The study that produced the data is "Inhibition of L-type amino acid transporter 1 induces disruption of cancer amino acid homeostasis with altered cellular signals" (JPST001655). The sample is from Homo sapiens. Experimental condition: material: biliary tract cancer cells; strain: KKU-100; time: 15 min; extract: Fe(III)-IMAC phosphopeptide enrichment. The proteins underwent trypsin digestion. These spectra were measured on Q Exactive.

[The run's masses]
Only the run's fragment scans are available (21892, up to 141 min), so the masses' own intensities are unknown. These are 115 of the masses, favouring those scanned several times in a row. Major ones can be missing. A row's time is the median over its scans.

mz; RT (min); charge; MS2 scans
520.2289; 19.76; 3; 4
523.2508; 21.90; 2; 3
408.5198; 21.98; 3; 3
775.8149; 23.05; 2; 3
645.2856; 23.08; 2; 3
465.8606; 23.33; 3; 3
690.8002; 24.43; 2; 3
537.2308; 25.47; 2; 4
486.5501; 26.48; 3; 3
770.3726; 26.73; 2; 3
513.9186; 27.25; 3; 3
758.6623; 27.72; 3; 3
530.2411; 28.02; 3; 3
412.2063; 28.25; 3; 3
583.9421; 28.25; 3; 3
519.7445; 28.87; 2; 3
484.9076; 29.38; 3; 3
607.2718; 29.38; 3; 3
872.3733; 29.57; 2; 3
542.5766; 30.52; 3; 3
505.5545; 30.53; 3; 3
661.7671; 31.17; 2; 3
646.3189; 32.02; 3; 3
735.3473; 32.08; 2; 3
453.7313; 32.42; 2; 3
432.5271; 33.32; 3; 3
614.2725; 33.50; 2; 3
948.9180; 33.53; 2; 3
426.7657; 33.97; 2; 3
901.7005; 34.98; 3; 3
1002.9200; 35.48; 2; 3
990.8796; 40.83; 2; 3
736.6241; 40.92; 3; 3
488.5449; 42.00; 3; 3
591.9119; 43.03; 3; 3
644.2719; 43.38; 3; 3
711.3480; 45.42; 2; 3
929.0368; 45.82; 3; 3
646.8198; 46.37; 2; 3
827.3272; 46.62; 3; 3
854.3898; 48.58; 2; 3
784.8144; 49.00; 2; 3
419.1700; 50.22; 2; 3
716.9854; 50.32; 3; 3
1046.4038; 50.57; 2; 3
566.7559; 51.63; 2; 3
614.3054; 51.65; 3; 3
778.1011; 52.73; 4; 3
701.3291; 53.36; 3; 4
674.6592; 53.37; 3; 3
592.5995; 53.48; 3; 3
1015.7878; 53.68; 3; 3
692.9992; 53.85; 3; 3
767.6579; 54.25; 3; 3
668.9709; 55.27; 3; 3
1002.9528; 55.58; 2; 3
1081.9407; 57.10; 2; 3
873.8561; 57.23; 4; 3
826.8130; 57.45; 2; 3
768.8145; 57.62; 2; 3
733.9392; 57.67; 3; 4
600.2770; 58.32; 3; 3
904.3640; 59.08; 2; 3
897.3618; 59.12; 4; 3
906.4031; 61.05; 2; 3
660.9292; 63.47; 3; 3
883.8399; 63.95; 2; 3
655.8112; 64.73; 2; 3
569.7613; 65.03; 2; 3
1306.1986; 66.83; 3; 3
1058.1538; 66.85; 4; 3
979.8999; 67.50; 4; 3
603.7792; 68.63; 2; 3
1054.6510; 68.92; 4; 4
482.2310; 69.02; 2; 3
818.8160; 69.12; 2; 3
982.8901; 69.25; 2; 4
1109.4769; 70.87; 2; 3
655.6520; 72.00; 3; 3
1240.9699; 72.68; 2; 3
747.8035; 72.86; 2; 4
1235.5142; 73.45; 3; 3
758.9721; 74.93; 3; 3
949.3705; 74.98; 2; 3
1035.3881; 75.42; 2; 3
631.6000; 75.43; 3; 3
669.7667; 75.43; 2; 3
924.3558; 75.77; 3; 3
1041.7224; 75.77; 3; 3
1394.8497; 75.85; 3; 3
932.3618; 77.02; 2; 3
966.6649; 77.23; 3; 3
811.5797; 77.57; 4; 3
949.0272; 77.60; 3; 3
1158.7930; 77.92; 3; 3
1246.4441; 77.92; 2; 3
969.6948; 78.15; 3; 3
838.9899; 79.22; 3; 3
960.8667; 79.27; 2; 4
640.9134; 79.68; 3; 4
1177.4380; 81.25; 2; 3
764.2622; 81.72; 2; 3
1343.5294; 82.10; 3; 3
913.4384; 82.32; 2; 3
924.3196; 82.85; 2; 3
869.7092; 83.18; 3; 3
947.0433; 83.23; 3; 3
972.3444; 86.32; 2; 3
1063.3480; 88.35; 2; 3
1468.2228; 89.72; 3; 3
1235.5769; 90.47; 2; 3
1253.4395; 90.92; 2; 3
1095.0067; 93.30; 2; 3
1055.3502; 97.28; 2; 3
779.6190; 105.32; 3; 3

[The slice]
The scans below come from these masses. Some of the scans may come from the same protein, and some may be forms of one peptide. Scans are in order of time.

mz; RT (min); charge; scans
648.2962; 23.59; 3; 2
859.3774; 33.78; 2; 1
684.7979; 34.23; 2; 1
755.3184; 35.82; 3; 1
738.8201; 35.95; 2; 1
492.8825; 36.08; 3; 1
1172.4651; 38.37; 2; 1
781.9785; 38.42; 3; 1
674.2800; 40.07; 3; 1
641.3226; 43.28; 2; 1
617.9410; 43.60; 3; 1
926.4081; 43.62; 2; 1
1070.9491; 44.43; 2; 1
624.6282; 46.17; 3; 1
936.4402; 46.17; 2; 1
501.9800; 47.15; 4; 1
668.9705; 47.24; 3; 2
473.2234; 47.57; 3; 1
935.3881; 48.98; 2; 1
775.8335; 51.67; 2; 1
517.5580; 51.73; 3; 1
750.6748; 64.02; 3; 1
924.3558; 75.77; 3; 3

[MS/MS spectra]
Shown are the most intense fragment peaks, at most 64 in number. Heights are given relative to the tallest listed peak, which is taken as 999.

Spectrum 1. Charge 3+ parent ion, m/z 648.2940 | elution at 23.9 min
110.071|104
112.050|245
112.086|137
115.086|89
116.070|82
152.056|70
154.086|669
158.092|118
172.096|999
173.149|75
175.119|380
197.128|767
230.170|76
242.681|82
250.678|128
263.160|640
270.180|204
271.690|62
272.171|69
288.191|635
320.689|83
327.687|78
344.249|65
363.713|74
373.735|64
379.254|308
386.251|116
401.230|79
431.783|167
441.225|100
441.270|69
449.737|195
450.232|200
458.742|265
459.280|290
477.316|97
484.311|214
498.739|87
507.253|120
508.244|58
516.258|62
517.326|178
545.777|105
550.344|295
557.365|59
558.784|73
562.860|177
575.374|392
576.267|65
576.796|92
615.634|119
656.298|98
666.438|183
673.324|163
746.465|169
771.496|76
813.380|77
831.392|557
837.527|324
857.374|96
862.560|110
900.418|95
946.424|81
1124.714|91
Interpretation: no confident match

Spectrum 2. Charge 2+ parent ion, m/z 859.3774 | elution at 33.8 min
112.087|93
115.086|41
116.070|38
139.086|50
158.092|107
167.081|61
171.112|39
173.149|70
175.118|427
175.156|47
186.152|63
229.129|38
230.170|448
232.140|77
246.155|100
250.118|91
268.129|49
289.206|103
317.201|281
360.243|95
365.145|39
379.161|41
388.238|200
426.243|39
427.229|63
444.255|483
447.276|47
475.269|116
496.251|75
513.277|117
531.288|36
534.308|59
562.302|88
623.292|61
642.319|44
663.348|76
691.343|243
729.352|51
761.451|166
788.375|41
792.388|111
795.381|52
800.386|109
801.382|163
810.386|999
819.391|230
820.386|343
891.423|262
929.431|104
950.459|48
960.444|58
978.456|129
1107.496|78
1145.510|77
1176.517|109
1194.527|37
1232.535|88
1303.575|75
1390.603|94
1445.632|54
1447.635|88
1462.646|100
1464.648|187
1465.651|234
Interpretation: [TMT6plex]-SASSEEASES[Phospho]PTAR, 0.99
Peaks accounted for:
112.087  imm(R-NH3)
158.092  y1-NH3
175.118  y1
229.129  y2-NH3
230.170  cleaved tag
246.155  y2
289.206  a1
317.201  b1
360.243  a2
388.238  b2
426.243  y4-H2O
427.229  y4-NH3
444.255  y4
447.276  a3
475.269  b3
513.277  y5-H3PO4
534.308  a4
562.302  b4
642.319  y6-H3PO4
663.348  a5
691.343  b5
729.352  y7-H3PO4
792.388  a6
800.386  y8-H3PO4
810.386  p-H3PO4^2+
820.386  b6
891.423  b7
929.431  y9-H3PO4
950.459  a8
960.444  b8-H2O
978.456  b8
1107.496  b9
1145.510  y11-H3PO4
1176.517  b10-H3PO4
1232.535  y12-H3PO4
1303.575  y13-H3PO4

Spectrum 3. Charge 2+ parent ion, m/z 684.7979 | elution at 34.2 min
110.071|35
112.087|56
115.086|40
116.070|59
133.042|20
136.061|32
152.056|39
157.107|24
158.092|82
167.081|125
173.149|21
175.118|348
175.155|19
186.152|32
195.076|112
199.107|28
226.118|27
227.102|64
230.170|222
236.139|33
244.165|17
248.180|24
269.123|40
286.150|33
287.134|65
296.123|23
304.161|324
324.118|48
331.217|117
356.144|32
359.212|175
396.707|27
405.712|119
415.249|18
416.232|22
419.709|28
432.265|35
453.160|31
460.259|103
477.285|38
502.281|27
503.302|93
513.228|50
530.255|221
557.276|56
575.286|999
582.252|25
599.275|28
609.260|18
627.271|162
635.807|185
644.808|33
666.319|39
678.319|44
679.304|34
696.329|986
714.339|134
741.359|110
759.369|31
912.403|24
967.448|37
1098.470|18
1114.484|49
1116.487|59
Interpretation: [TMT6plex]-ETDPS[Phospho]PEER, 0.99
Peaks accounted for:
112.087  imm(R-NH3)
157.107  y1-H2O
158.092  y1-NH3
175.118  y1
199.107  int PE-CO
227.102  int PE
230.170  cleaved tag
286.150  y2-H2O
287.134  y2-NH3
304.161  y2
331.217  a1
356.144  int PEE
359.212  b1
432.265  a2
460.259  b2
513.228  y4-NH3
530.255  y4
557.276  b3-H2O
575.286  b3
599.275  y5-H3PO4
635.807  p-H3PO4^2+
696.329  y6-H3PO4
741.359  b5-H3PO4
912.403  y8-H3PO4
967.448  b7-H3PO4

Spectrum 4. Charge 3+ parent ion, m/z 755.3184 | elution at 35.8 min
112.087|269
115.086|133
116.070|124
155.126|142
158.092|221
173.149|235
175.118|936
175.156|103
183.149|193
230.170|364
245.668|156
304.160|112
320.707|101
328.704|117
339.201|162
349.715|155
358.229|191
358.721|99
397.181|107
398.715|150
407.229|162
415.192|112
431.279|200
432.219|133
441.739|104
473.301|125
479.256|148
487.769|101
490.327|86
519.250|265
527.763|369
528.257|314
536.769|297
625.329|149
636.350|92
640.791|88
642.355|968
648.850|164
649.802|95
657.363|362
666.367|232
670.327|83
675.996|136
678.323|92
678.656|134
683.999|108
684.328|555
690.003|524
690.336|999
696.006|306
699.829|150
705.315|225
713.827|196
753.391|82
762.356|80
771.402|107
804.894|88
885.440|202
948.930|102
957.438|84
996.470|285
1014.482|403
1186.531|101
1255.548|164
Interpretation: [TMT6plex]-SRS[Phospho]RDS[Phospho]GDENEPIQER, 0.55 or [TMT6plex]-S[Phospho]RSRDS[Phospho]GDENEPIQER, 0.35
Peaks accounted for under the best match:
112.087  imm(R-NH3)
158.092  y1-NH3
175.118  y1
230.170  cleaved tag
304.160  y2
339.201  int PIQ
349.715  b4-H3PO4^2+
407.229  b5-H3PO4^2+
415.192  y3-NH3
432.219  y3
473.301  b2
625.329  y5-NH3
642.355  y5
753.391  y6-H2O
771.402  y6
885.440  y7
996.470  y8-H2O
1014.482  y8
1186.531  y10
1255.548  y11-H3PO4

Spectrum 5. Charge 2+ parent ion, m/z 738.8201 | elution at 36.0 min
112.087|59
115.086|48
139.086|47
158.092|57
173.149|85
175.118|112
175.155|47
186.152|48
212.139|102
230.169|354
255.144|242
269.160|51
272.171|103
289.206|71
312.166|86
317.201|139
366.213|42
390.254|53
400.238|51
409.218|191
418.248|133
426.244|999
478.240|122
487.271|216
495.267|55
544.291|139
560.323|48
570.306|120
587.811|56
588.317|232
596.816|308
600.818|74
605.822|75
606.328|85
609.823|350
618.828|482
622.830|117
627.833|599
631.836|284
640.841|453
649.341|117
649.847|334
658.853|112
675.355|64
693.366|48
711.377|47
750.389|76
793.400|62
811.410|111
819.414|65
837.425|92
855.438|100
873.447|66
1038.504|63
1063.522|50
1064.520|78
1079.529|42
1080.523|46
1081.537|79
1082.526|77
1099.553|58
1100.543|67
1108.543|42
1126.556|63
Interpretation: [TMT6plex]-STST[Phospho]PTS[Phospho]PGPR, 0.50 or [TMT6plex]-STS[Phospho]TPTS[Phospho]PGPR, 0.35 or [TMT6plex]-STSTPT[Phospho]S[Phospho]PGPR, 0.10
Peaks accounted for under the best match:
112.087  imm(R-NH3)
158.092  y1-NH3
175.118  y1
230.169  cleaved tag
255.144  y2-NH3
272.171  y2
289.206  a1
312.166  y3-NH3
317.201  b1
390.254  a2
400.238  b2-H2O
409.218  y4-NH3
418.248  b2
426.244  y4
487.271  b3-H2O
495.267  y5-H3PO4
588.317  b4-H3PO4
693.366  y7-H3PO4

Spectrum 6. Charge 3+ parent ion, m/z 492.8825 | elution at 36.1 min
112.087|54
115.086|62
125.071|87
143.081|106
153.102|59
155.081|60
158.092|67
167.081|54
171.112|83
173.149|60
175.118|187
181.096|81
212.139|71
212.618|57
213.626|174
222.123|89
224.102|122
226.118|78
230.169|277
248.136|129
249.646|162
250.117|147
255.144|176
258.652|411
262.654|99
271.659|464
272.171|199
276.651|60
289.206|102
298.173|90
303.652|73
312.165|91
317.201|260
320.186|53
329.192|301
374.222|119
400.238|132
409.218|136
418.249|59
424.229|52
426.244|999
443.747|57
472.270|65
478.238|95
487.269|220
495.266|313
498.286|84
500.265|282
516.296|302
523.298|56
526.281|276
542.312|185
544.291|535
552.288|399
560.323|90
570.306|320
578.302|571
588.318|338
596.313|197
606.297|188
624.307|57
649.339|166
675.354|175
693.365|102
Interpretation: [TMT6plex]-STST[Phospho]PTS[Phospho]PGPR, 0.65 or [TMT6plex]-STS[Phospho]TPTS[Phospho]PGPR, 0.30
Peaks accounted for under the best match:
112.087  imm(R-NH3)
158.092  y1-NH3
175.118  y1
213.626  y4^2+
230.169  cleaved tag
248.136  y5-H3PO4^2+
255.144  y2-NH3
272.171  y2
289.206  a1
312.165  y3-NH3
317.201  b1
329.192  y3
400.238  b2-H2O
409.218  y4-NH3
418.249  b2
426.244  y4
487.269  b3-H2O
495.266  y5-H3PO4
588.318  b4-H3PO4
596.313  y6-H3PO4
693.365  y7-H3PO4

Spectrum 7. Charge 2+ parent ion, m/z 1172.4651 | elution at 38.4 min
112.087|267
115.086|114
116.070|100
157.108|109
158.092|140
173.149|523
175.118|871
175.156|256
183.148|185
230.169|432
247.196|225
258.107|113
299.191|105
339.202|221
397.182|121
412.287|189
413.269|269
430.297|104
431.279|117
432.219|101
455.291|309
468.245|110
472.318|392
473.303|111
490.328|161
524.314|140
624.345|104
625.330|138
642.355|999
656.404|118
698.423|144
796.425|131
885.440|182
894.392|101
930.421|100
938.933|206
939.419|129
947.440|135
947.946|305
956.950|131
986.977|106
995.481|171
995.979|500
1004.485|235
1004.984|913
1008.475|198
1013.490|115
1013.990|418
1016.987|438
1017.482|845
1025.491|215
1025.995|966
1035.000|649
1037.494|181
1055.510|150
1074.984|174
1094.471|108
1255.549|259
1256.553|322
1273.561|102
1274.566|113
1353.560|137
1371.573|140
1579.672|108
Interpretation: [TMT6plex]-S[Phospho]RS[Phospho]RDS[Phospho]GDENEPIQER, 0.50
Peaks accounted for:
112.087  imm(R-NH3)
157.108  y1-H2O
158.092  y1-NH3
175.118  y1
230.169  cleaved tag
432.219  y3
455.291  b2-H3PO4
624.345  y5-H2O
625.330  y5-NH3
642.355  y5
885.440  y7
1255.549  y11-H3PO4
1256.553  y11-H3PO4 isotope

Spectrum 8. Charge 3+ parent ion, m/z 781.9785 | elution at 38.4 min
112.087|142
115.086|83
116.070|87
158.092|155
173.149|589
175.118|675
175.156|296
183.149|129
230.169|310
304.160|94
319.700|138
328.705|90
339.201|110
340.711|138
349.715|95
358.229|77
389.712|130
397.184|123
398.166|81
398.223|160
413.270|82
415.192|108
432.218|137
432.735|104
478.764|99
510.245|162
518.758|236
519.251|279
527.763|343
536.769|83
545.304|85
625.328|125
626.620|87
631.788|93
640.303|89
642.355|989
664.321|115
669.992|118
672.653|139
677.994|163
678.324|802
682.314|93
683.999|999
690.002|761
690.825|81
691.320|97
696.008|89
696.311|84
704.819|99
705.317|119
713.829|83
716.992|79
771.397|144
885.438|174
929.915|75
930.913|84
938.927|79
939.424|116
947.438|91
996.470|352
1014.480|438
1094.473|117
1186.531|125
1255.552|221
Interpretation: [TMT6plex]-S[Phospho]RS[Phospho]RDS[Phospho]GDENEPIQER, 0.60
Peaks accounted for:
112.087  imm(R-NH3)
158.092  y1-NH3
175.118  y1
230.169  cleaved tag
304.160  y2
339.201  int PIQ
415.192  y3-NH3
432.218  y3
545.304  y4
625.328  y5-NH3
642.355  y5
771.397  y6
885.438  y7
996.470  y8-H2O
1014.480  y8
1186.531  y10
1255.552  y11-H3PO4

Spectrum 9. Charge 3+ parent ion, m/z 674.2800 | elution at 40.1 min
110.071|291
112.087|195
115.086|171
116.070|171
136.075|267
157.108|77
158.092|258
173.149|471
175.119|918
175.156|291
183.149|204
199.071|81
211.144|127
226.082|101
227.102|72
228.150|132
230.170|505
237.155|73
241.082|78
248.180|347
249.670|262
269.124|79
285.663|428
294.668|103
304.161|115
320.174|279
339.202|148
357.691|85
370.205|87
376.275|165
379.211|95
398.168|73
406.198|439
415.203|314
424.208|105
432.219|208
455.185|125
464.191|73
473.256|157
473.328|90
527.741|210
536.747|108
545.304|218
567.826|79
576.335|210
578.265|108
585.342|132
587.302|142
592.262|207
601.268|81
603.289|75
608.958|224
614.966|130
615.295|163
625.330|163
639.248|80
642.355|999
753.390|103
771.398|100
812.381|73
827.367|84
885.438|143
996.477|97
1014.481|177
Interpretation: [TMT6plex]-S[Phospho]RDS[Phospho]GDENEPIQER, 0.99
Peaks accounted for:
112.087  imm(R-NH3)
157.108  y1-H2O
158.092  y1-NH3
175.119  y1
228.150  b2-H3PO4^2+
230.170  cleaved tag
285.663  b3-H3PO4^2+
304.161  y2
339.202  int PIQ
432.219  y3
455.185  b6-H3PO4^2+
545.304  y4
625.330  y5-NH3
642.355  y5
753.390  y6-H2O
771.398  y6
885.438  y7
996.477  y8-H2O
1014.481  y8

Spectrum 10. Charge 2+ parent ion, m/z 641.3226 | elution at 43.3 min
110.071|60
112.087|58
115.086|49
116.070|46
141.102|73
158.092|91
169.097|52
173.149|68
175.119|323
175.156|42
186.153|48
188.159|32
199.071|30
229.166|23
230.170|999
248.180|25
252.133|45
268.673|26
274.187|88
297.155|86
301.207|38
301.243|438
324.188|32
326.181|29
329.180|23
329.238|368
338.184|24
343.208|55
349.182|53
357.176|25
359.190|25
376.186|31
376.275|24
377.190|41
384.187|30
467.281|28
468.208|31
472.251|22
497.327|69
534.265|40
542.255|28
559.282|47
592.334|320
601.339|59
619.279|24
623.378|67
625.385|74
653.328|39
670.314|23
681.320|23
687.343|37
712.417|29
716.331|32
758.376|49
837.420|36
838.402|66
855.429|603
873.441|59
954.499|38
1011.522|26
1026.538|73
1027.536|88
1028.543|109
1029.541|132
Interpretation: [TMT6plex]-VPAQSES[Phospho]VR, 0.99
Peaks accounted for:
112.087  imm(R-NH3)
141.102  int PA-CO
158.092  y1-NH3
169.097  int PA
175.119  y1
230.170  cleaved tag
274.187  y2
297.155  int PAQ
301.243  a1
329.238  b1
343.208  y3-H3PO4
384.187  int PAQS
472.251  y4-H3PO4
497.327  b3
559.282  y5-H3PO4
592.334  p-H3PO4^2+
625.385  b4
687.343  y6-H3PO4
712.417  b5
758.376  y7-H3PO4
855.429  y8-H3PO4

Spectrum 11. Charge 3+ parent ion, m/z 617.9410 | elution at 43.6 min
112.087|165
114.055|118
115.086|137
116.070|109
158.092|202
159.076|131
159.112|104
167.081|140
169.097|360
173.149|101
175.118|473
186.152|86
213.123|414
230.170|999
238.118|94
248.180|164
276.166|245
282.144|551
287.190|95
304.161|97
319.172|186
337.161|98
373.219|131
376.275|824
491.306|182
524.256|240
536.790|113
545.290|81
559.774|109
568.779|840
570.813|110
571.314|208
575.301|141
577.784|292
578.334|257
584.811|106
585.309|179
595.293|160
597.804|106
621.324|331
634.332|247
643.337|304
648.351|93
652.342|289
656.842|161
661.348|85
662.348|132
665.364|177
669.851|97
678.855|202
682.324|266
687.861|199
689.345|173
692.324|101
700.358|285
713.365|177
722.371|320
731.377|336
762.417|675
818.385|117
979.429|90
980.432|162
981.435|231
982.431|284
Interpretation: [Acetyl]-AVS[Phospho]AGSARTS[Phospho]PSSDK[TMT6plex], 0.50 or [Acetyl]-AVSAGS[Phospho]ARTS[Phospho]PSSDK[TMT6plex], 0.20 or [Acetyl]-AVSAGSART[Phospho]S[Phospho]PSSDK[TMT6plex], 0.10 or [Acetyl]-AVS[Phospho]AGS[Phospho]ARTSPSSDK[TMT6plex], 0.10
Peaks accounted for under the best match:
112.087  imm(R-NH3)
114.055  b1
213.123  b2
230.170  cleaved tag
282.144  b3-H3PO4
376.275  y1
491.306  y2
578.334  y3
652.342  y11-H3PO4^2+
665.364  y4
687.861  y12-H3PO4^2+
692.324  y11-H2O^2+
762.417  y5

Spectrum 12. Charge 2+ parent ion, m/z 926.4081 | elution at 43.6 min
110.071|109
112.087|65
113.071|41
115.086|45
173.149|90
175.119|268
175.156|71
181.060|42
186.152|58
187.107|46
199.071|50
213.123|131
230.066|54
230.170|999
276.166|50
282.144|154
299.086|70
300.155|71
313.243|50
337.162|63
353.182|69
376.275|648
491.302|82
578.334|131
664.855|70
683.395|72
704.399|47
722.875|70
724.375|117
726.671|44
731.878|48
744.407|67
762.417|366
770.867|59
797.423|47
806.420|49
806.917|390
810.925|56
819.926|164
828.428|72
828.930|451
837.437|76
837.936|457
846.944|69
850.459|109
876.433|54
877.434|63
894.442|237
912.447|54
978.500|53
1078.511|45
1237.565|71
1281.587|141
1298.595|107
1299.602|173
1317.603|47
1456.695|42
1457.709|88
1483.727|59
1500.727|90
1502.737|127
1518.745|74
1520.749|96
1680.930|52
Interpretation: [Acetyl]-AVSAGS[Phospho]ARTS[Phospho]PSSDK[TMT6plex], 0.50 or [Acetyl]-AVSAGSART[Phospho]S[Phospho]PSSDK[TMT6plex], 0.20 or [Acetyl]-AVS[Phospho]AGSARTS[Phospho]PSSDK[TMT6plex], 0.15
Peaks accounted for under the best match:
112.087  imm(R-NH3)
213.123  b2
230.170  cleaved tag
282.144  b3-H2O
300.155  b3
353.182  b4-H2O
376.275  y1
491.302  y2
578.334  y3
724.375  b8-H3PO4
744.407  y5-H2O
762.417  y5

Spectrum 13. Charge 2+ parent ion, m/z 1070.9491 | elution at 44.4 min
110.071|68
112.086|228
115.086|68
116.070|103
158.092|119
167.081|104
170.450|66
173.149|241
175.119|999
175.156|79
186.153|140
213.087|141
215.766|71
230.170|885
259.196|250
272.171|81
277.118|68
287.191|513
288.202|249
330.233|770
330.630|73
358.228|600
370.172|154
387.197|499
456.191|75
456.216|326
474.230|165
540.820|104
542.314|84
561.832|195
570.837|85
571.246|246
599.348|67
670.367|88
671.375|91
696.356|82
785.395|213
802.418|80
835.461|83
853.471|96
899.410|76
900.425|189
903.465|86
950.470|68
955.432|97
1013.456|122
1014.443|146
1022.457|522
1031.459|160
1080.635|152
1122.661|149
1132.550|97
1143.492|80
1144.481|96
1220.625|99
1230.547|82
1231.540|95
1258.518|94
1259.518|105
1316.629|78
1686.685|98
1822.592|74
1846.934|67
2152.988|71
Interpretation: [TMT6plex]-GAPSQDDESGGIEDS[Phospho]PDR, 0.95
Peaks accounted for:
112.086  imm(R-NH3)
158.092  y1-NH3
175.119  y1
213.087  int PD
230.170  cleaved tag
259.196  a1
287.191  b1
330.233  a2
358.228  b2
370.172  y3-NH3
387.197  y3
456.216  y4-H3PO4
542.314  b4
571.246  y5-H3PO4
670.367  b5
785.395  b6
900.425  b7
1014.443  y10-H3PO4
1143.492  y11-H3PO4
1230.547  b11
1231.540  b11 isotope
1258.518  y12-H3PO4
1259.518  y12-H3PO4 isotope

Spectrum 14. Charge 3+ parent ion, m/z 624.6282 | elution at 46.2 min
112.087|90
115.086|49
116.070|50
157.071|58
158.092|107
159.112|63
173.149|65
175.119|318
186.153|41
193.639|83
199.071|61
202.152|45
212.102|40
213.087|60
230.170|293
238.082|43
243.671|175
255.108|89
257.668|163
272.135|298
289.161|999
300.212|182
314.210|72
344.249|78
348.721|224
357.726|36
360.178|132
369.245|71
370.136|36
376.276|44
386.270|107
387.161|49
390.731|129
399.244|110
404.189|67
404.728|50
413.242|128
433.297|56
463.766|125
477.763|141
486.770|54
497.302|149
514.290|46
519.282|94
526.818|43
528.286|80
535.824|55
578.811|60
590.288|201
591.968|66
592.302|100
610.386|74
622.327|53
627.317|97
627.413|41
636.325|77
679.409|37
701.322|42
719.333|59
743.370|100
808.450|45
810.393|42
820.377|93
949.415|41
Interpretation: [TMT6plex]-RQIS[Phospho]EETESVDNR, 0.99
Peaks accounted for:
112.087  imm(R-NH3)
158.092  y1-NH3
175.119  y1
193.639  b1^2+
230.170  cleaved tag
257.668  b2^2+
272.135  y2-NH3
289.161  y2
314.210  b3^2+
348.721  b4-H3PO4^2+
386.270  b1
387.161  y3-NH3
404.189  y3
413.242  b5-H3PO4^2+
477.763  b6-H3PO4^2+
497.302  b2-NH3
528.286  b7-H3PO4^2+
590.288  y5
591.968  p-H3PO4^3+
592.302  p-H3PO4^3+ isotope
610.386  b3-NH3
627.413  b3
636.325  b9-H3PO4^2+
701.322  y6-H2O
719.333  y6
743.370  b11-H3PO4^2+
820.377  y7
949.415  y8

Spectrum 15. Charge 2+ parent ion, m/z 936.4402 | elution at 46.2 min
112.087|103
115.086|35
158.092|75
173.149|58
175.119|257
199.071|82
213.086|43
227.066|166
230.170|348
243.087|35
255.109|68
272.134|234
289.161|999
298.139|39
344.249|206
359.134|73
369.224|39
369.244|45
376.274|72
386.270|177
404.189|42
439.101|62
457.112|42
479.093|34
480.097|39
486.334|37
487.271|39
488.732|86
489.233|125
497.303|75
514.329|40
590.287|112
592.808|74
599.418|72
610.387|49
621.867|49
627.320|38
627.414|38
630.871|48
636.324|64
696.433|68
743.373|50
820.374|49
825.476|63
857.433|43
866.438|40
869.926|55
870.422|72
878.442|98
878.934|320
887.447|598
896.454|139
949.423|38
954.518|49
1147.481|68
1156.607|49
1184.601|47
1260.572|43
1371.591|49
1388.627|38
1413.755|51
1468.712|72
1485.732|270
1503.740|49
The same neutral mass as scan 14, in a different charge state and at about the same time. Shared peaks include that scan's b1, b3, y1, y2, y3, y5, y7 and y8.
Interpretation: [TMT6plex]-RQIS[Phospho]EETESVDNR, 0.99
Peaks accounted for:
112.087  imm(R-NH3)
158.092  y1-NH3
175.119  y1
230.170  cleaved tag
272.134  y2-NH3
289.161  y2
386.270  b1
404.189  y3
486.334  a2
497.303  b2-NH3
514.329  b2
590.287  y5
592.808  b8-H3PO4^2+
599.418  a3
610.387  b3-NH3
627.414  b3
636.324  b9-H3PO4^2+
696.433  b4-H3PO4
743.373  b11-H3PO4^2+
820.374  y7
825.476  b5-H3PO4
887.447  p-H3PO4^2+
949.423  y8
954.518  b6-H3PO4
1147.481  y10-H3PO4
1184.601  b8-H3PO4
1260.572  y11-H3PO4
1388.627  y12-H3PO4
1485.732  b11-H3PO4

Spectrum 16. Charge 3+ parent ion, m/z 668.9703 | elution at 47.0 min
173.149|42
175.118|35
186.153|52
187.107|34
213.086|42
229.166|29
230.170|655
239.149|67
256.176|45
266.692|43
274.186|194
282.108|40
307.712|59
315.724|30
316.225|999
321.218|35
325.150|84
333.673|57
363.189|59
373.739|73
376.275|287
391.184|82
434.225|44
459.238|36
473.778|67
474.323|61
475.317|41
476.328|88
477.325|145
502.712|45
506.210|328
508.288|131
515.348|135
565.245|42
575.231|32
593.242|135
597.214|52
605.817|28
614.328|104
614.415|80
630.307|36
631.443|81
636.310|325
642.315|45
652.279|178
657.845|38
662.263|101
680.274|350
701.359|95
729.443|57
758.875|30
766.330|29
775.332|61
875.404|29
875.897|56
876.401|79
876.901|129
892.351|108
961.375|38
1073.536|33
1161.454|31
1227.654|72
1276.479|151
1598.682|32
Interpretation: [TMT6plex]-C[Carbamidomethyl]DSSPDS[Phospho]AEDVRK[TMT6plex] at M+1, 0.70
Peaks accounted for:
230.170  cleaved tag
266.692  y2^2+
307.712  y3-NH3^2+
316.225  y3^2+
373.739  y4^2+
376.275  y1
473.778  y6^2+
508.288  y7-H3PO4^2+
515.348  y2-NH3
614.328  y9-H3PO4^2+
614.415  y3-NH3
631.443  y3
657.845  y10-H3PO4^2+
701.359  y11-H3PO4^2+
729.443  y4-NH3
758.875  y12-H3PO4^2+
1227.654  y9-H3PO4

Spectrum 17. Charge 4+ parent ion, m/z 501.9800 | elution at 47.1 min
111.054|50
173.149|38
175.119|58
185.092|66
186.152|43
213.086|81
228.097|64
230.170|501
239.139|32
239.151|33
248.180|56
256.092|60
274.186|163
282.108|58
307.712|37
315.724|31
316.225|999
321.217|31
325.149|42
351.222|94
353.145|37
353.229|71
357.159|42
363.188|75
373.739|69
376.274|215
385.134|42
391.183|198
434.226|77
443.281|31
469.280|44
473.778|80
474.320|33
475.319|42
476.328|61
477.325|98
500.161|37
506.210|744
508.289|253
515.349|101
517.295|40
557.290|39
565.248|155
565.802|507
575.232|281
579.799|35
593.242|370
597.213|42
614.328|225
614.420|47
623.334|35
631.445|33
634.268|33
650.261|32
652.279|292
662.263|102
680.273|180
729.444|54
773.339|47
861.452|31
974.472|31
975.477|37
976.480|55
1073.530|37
Interpretation: [TMT6plex]-C[Carbamidomethyl]DSSPDS[Phospho]AEDVRK[TMT6plex] at M+1, 0.40
Peaks accounted for:
230.170  cleaved tag
307.712  y3-NH3^2+
316.225  y3^2+
373.739  y4^2+
376.274  y1
473.778  y6^2+
508.289  y7-H3PO4^2+
515.349  y2-NH3
565.802  y8-H3PO4^2+
614.328  y9-H3PO4^2+
614.420  y3-NH3
631.445  y3
729.444  y4-NH3

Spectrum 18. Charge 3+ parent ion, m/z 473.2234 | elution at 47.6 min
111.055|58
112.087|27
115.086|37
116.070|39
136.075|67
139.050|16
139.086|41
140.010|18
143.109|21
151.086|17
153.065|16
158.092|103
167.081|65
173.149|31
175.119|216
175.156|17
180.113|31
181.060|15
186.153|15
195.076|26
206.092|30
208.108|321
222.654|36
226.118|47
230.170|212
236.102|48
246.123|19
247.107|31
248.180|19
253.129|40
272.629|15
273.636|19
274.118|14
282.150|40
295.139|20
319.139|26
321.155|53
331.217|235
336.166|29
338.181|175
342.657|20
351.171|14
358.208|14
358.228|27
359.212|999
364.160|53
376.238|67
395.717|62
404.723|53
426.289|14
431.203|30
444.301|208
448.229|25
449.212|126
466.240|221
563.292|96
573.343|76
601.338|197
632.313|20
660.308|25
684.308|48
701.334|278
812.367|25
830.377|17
Interpretation: [TMT6plex]-EIESS[Phospho]PQYR, 0.85 or [TMT6plex]-EIES[Phospho]SPQYR, 0.15
Peaks accounted for under the best match:
112.087  imm(R-NH3)
136.075  imm(Y)
158.092  y1-NH3
175.119  y1
226.118  int PQ
230.170  cleaved tag
273.636  y4-NH3^2+
282.150  y4^2+
321.155  y2-NH3
331.217  a1
338.181  y2
359.212  b1
444.301  a2
448.229  y3-H2O
449.212  y3-NH3
466.240  y3
563.292  y4
573.343  a3
601.338  b3
632.313  y5-H3PO4

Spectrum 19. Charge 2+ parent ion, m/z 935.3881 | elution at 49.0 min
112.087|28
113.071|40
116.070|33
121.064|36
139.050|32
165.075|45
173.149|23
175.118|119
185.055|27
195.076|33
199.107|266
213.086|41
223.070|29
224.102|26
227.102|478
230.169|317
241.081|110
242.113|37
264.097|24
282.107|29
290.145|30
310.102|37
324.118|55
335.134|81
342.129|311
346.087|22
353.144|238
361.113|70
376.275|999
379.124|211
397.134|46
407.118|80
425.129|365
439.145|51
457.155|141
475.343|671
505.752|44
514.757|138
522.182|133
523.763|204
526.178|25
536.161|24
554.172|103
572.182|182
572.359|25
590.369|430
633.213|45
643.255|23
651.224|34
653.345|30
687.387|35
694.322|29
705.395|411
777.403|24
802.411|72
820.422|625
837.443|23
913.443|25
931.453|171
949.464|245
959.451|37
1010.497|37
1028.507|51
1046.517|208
Interpretation: no reliable match

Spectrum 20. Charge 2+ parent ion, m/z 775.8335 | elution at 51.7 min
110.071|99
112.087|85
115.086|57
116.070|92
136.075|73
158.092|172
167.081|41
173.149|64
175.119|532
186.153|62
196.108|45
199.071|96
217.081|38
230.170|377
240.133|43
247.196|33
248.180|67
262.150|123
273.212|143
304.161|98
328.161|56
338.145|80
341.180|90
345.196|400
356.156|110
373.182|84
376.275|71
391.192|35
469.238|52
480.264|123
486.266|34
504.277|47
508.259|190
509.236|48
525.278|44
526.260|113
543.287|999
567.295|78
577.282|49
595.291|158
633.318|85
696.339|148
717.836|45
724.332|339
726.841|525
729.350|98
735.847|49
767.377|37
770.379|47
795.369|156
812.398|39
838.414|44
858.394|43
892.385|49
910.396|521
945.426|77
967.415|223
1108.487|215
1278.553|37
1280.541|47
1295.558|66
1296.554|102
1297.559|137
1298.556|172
Interpretation: [TMT6plex]-DYSEADGLS[Phospho]ER, 0.99
Peaks accounted for:
112.087  imm(R-NH3)
136.075  imm(Y)
158.092  y1-NH3
175.119  y1
199.071  int SE-H2O
217.081  int SE
230.170  cleaved tag
304.161  y2
345.196  b1
373.182  y3-H3PO4
480.264  a2
486.266  y4-H3PO4
508.259  b2
543.287  y5-H3PO4
567.295  a3
577.282  b3-H2O
595.291  b3
696.339  a4
724.332  b4
726.841  p-H3PO4^2+
729.350  y7-H3PO4
767.377  a5
795.369  b5
858.394  y8-H3PO4
892.385  b6-H2O
910.396  b6
945.426  y9-H3PO4
967.415  b7
1108.487  y10-H3PO4
1278.553  b10-H3PO4

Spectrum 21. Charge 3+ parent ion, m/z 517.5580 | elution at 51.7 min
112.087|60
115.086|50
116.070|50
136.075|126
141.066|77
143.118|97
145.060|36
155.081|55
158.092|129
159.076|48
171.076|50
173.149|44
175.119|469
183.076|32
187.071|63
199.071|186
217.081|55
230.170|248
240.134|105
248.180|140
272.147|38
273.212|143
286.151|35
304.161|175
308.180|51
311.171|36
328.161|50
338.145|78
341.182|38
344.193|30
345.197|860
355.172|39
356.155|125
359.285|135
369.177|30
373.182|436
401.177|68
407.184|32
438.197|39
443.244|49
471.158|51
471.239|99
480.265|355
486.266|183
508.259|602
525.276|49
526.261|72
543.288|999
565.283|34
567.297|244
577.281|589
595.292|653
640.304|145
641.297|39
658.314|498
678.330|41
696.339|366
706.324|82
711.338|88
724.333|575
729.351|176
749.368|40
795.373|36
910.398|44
Same neutral mass as scan 20, at another charge and at about the same time. Shared peaks include scan 20's b1, b2, b3, b4, b5, b6, y1 and y2.
Interpretation: [TMT6plex]-DYSEADGLS[Phospho]ER, 0.99
Peaks accounted for:
112.087  imm(R-NH3)
136.075  imm(Y)
158.092  y1-NH3
159.076  int AD-CO
175.119  y1
187.071  int AD
199.071  int SE-H2O
217.081  int SE
230.170  cleaved tag
272.147  y5-H3PO4^2+
286.151  y2-H2O
304.161  y2
345.197  b1
373.182  y3-H3PO4
471.158  y3
480.265  a2
486.266  y4-H3PO4
508.259  b2
543.288  y5-H3PO4
567.297  a3
577.281  b3-H2O
595.292  b3
658.314  y6-H3PO4
696.339  a4
706.324  b4-H2O
724.333  b4
729.351  y7-H3PO4
795.373  b5
910.398  b6

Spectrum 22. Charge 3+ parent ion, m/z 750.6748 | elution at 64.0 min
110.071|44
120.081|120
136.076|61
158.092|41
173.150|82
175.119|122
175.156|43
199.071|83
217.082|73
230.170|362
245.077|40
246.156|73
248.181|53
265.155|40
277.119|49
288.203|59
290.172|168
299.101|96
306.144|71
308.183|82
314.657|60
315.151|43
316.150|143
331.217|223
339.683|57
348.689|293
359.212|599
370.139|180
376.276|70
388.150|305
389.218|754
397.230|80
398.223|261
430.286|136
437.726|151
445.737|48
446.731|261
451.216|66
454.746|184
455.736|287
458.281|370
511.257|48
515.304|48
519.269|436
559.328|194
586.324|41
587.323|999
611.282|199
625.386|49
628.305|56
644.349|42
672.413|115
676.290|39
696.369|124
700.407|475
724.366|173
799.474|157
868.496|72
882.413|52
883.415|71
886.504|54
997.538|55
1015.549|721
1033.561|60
Interpretation: unidentified

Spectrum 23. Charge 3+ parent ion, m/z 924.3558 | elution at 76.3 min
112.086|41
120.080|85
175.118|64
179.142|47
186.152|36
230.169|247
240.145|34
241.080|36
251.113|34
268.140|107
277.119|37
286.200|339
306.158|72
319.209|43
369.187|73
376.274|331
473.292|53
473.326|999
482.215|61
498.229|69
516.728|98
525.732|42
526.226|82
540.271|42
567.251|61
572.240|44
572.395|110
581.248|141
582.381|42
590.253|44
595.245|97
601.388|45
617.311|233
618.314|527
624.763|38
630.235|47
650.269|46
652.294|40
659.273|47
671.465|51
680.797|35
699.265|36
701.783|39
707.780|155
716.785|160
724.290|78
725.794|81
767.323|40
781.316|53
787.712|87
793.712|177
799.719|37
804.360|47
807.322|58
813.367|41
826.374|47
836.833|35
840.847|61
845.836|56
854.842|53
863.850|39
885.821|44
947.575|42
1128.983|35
Interpretation: none found

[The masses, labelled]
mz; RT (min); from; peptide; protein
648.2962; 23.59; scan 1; unknown; -
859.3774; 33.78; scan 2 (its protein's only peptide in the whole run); [TMT6plex]-SASSEEASES[Phospho]PTAR; BCORL1 (rests on one peptide)
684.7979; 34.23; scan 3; [TMT6plex]-ETDPS[Phospho]PEER; EPB41L1
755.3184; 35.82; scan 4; [TMT6plex]-SRS[Phospho]RDS[Phospho]GDENEPIQER (site uncertain); PALLD
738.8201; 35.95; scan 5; [TMT6plex]-STST[Phospho]PTS[Phospho]PGPR (site uncertain); ATXN2L
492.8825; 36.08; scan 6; [TMT6plex]-STST[Phospho]PTS[Phospho]PGPR (site uncertain); ATXN2L
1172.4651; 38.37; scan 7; [TMT6plex]-S[Phospho]RS[Phospho]RDS[Phospho]GDENEPIQER (only a guess); PALLD, if the peptide is right
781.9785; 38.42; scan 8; [TMT6plex]-S[Phospho]RS[Phospho]RDS[Phospho]GDENEPIQER (uncertain); PALLD, if the peptide is right
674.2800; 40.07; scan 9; [TMT6plex]-S[Phospho]RDS[Phospho]GDENEPIQER; PALLD
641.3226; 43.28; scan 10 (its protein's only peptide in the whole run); [TMT6plex]-VPAQSES[Phospho]VR; VASP (rests on one peptide)
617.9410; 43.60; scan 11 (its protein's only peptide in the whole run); [Acetyl]-AVS[Phospho]AGSARTS[Phospho]PSSDK[TMT6plex] (site uncertain); GGCX (rests on one peptide)
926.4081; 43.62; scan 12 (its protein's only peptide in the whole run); [Acetyl]-AVSAGS[Phospho]ARTS[Phospho]PSSDK[TMT6plex] (site uncertain); GGCX (rests on one peptide)
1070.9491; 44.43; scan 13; [TMT6plex]-GAPSQDDESGGIEDS[Phospho]PDR; EPB41L1
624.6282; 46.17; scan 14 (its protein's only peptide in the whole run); [TMT6plex]-RQIS[Phospho]EETESVDNR; NEDD4 (rests on one peptide)
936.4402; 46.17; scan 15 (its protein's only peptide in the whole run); [TMT6plex]-RQIS[Phospho]EETESVDNR; NEDD4 (rests on one peptide)
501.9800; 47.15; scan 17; [TMT6plex]-C[Carbamidomethyl]DSSPDS[Phospho]AEDVRK[TMT6plex] at M+1 (only a guess); AHSG of Bos taurus, a contaminant, if the peptide is right
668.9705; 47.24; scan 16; [TMT6plex]-C[Carbamidomethyl]DSSPDS[Phospho]AEDVRK[TMT6plex] at M+1 (uncertain); AHSG of Bos taurus, a contaminant, if the peptide is right
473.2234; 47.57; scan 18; [TMT6plex]-EIESS[Phospho]PQYR (site uncertain); ATXN2L
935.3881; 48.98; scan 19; unknown; -
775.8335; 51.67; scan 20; [TMT6plex]-DYSEADGLS[Phospho]ER; EPB41L1
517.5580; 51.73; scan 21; [TMT6plex]-DYSEADGLS[Phospho]ER; EPB41L1
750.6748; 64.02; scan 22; unknown; -
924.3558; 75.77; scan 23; unknown; -

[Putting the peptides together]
- Scans 3, 13, 20 and 21: 3 peptides of Band 4.1-like protein 1 (EPB41L1, Q9H4G0). These scans cover residues 67-77, 664-681 and 866-874 of its 881 residues.
- Scans 4 and 9: 2 peptides of Palladin (PALLD, Q8WX93). These scans cover residues 1116-1131 of its 1383 residues. Scans 7 and 8 may belong here too.
- Scans 5, 6 and 18: 2 peptides of Ataxin-2-like protein (ATXN2L, Q8WWM7). These scans cover residues 302-310 and 678-688 of its 1075 residues.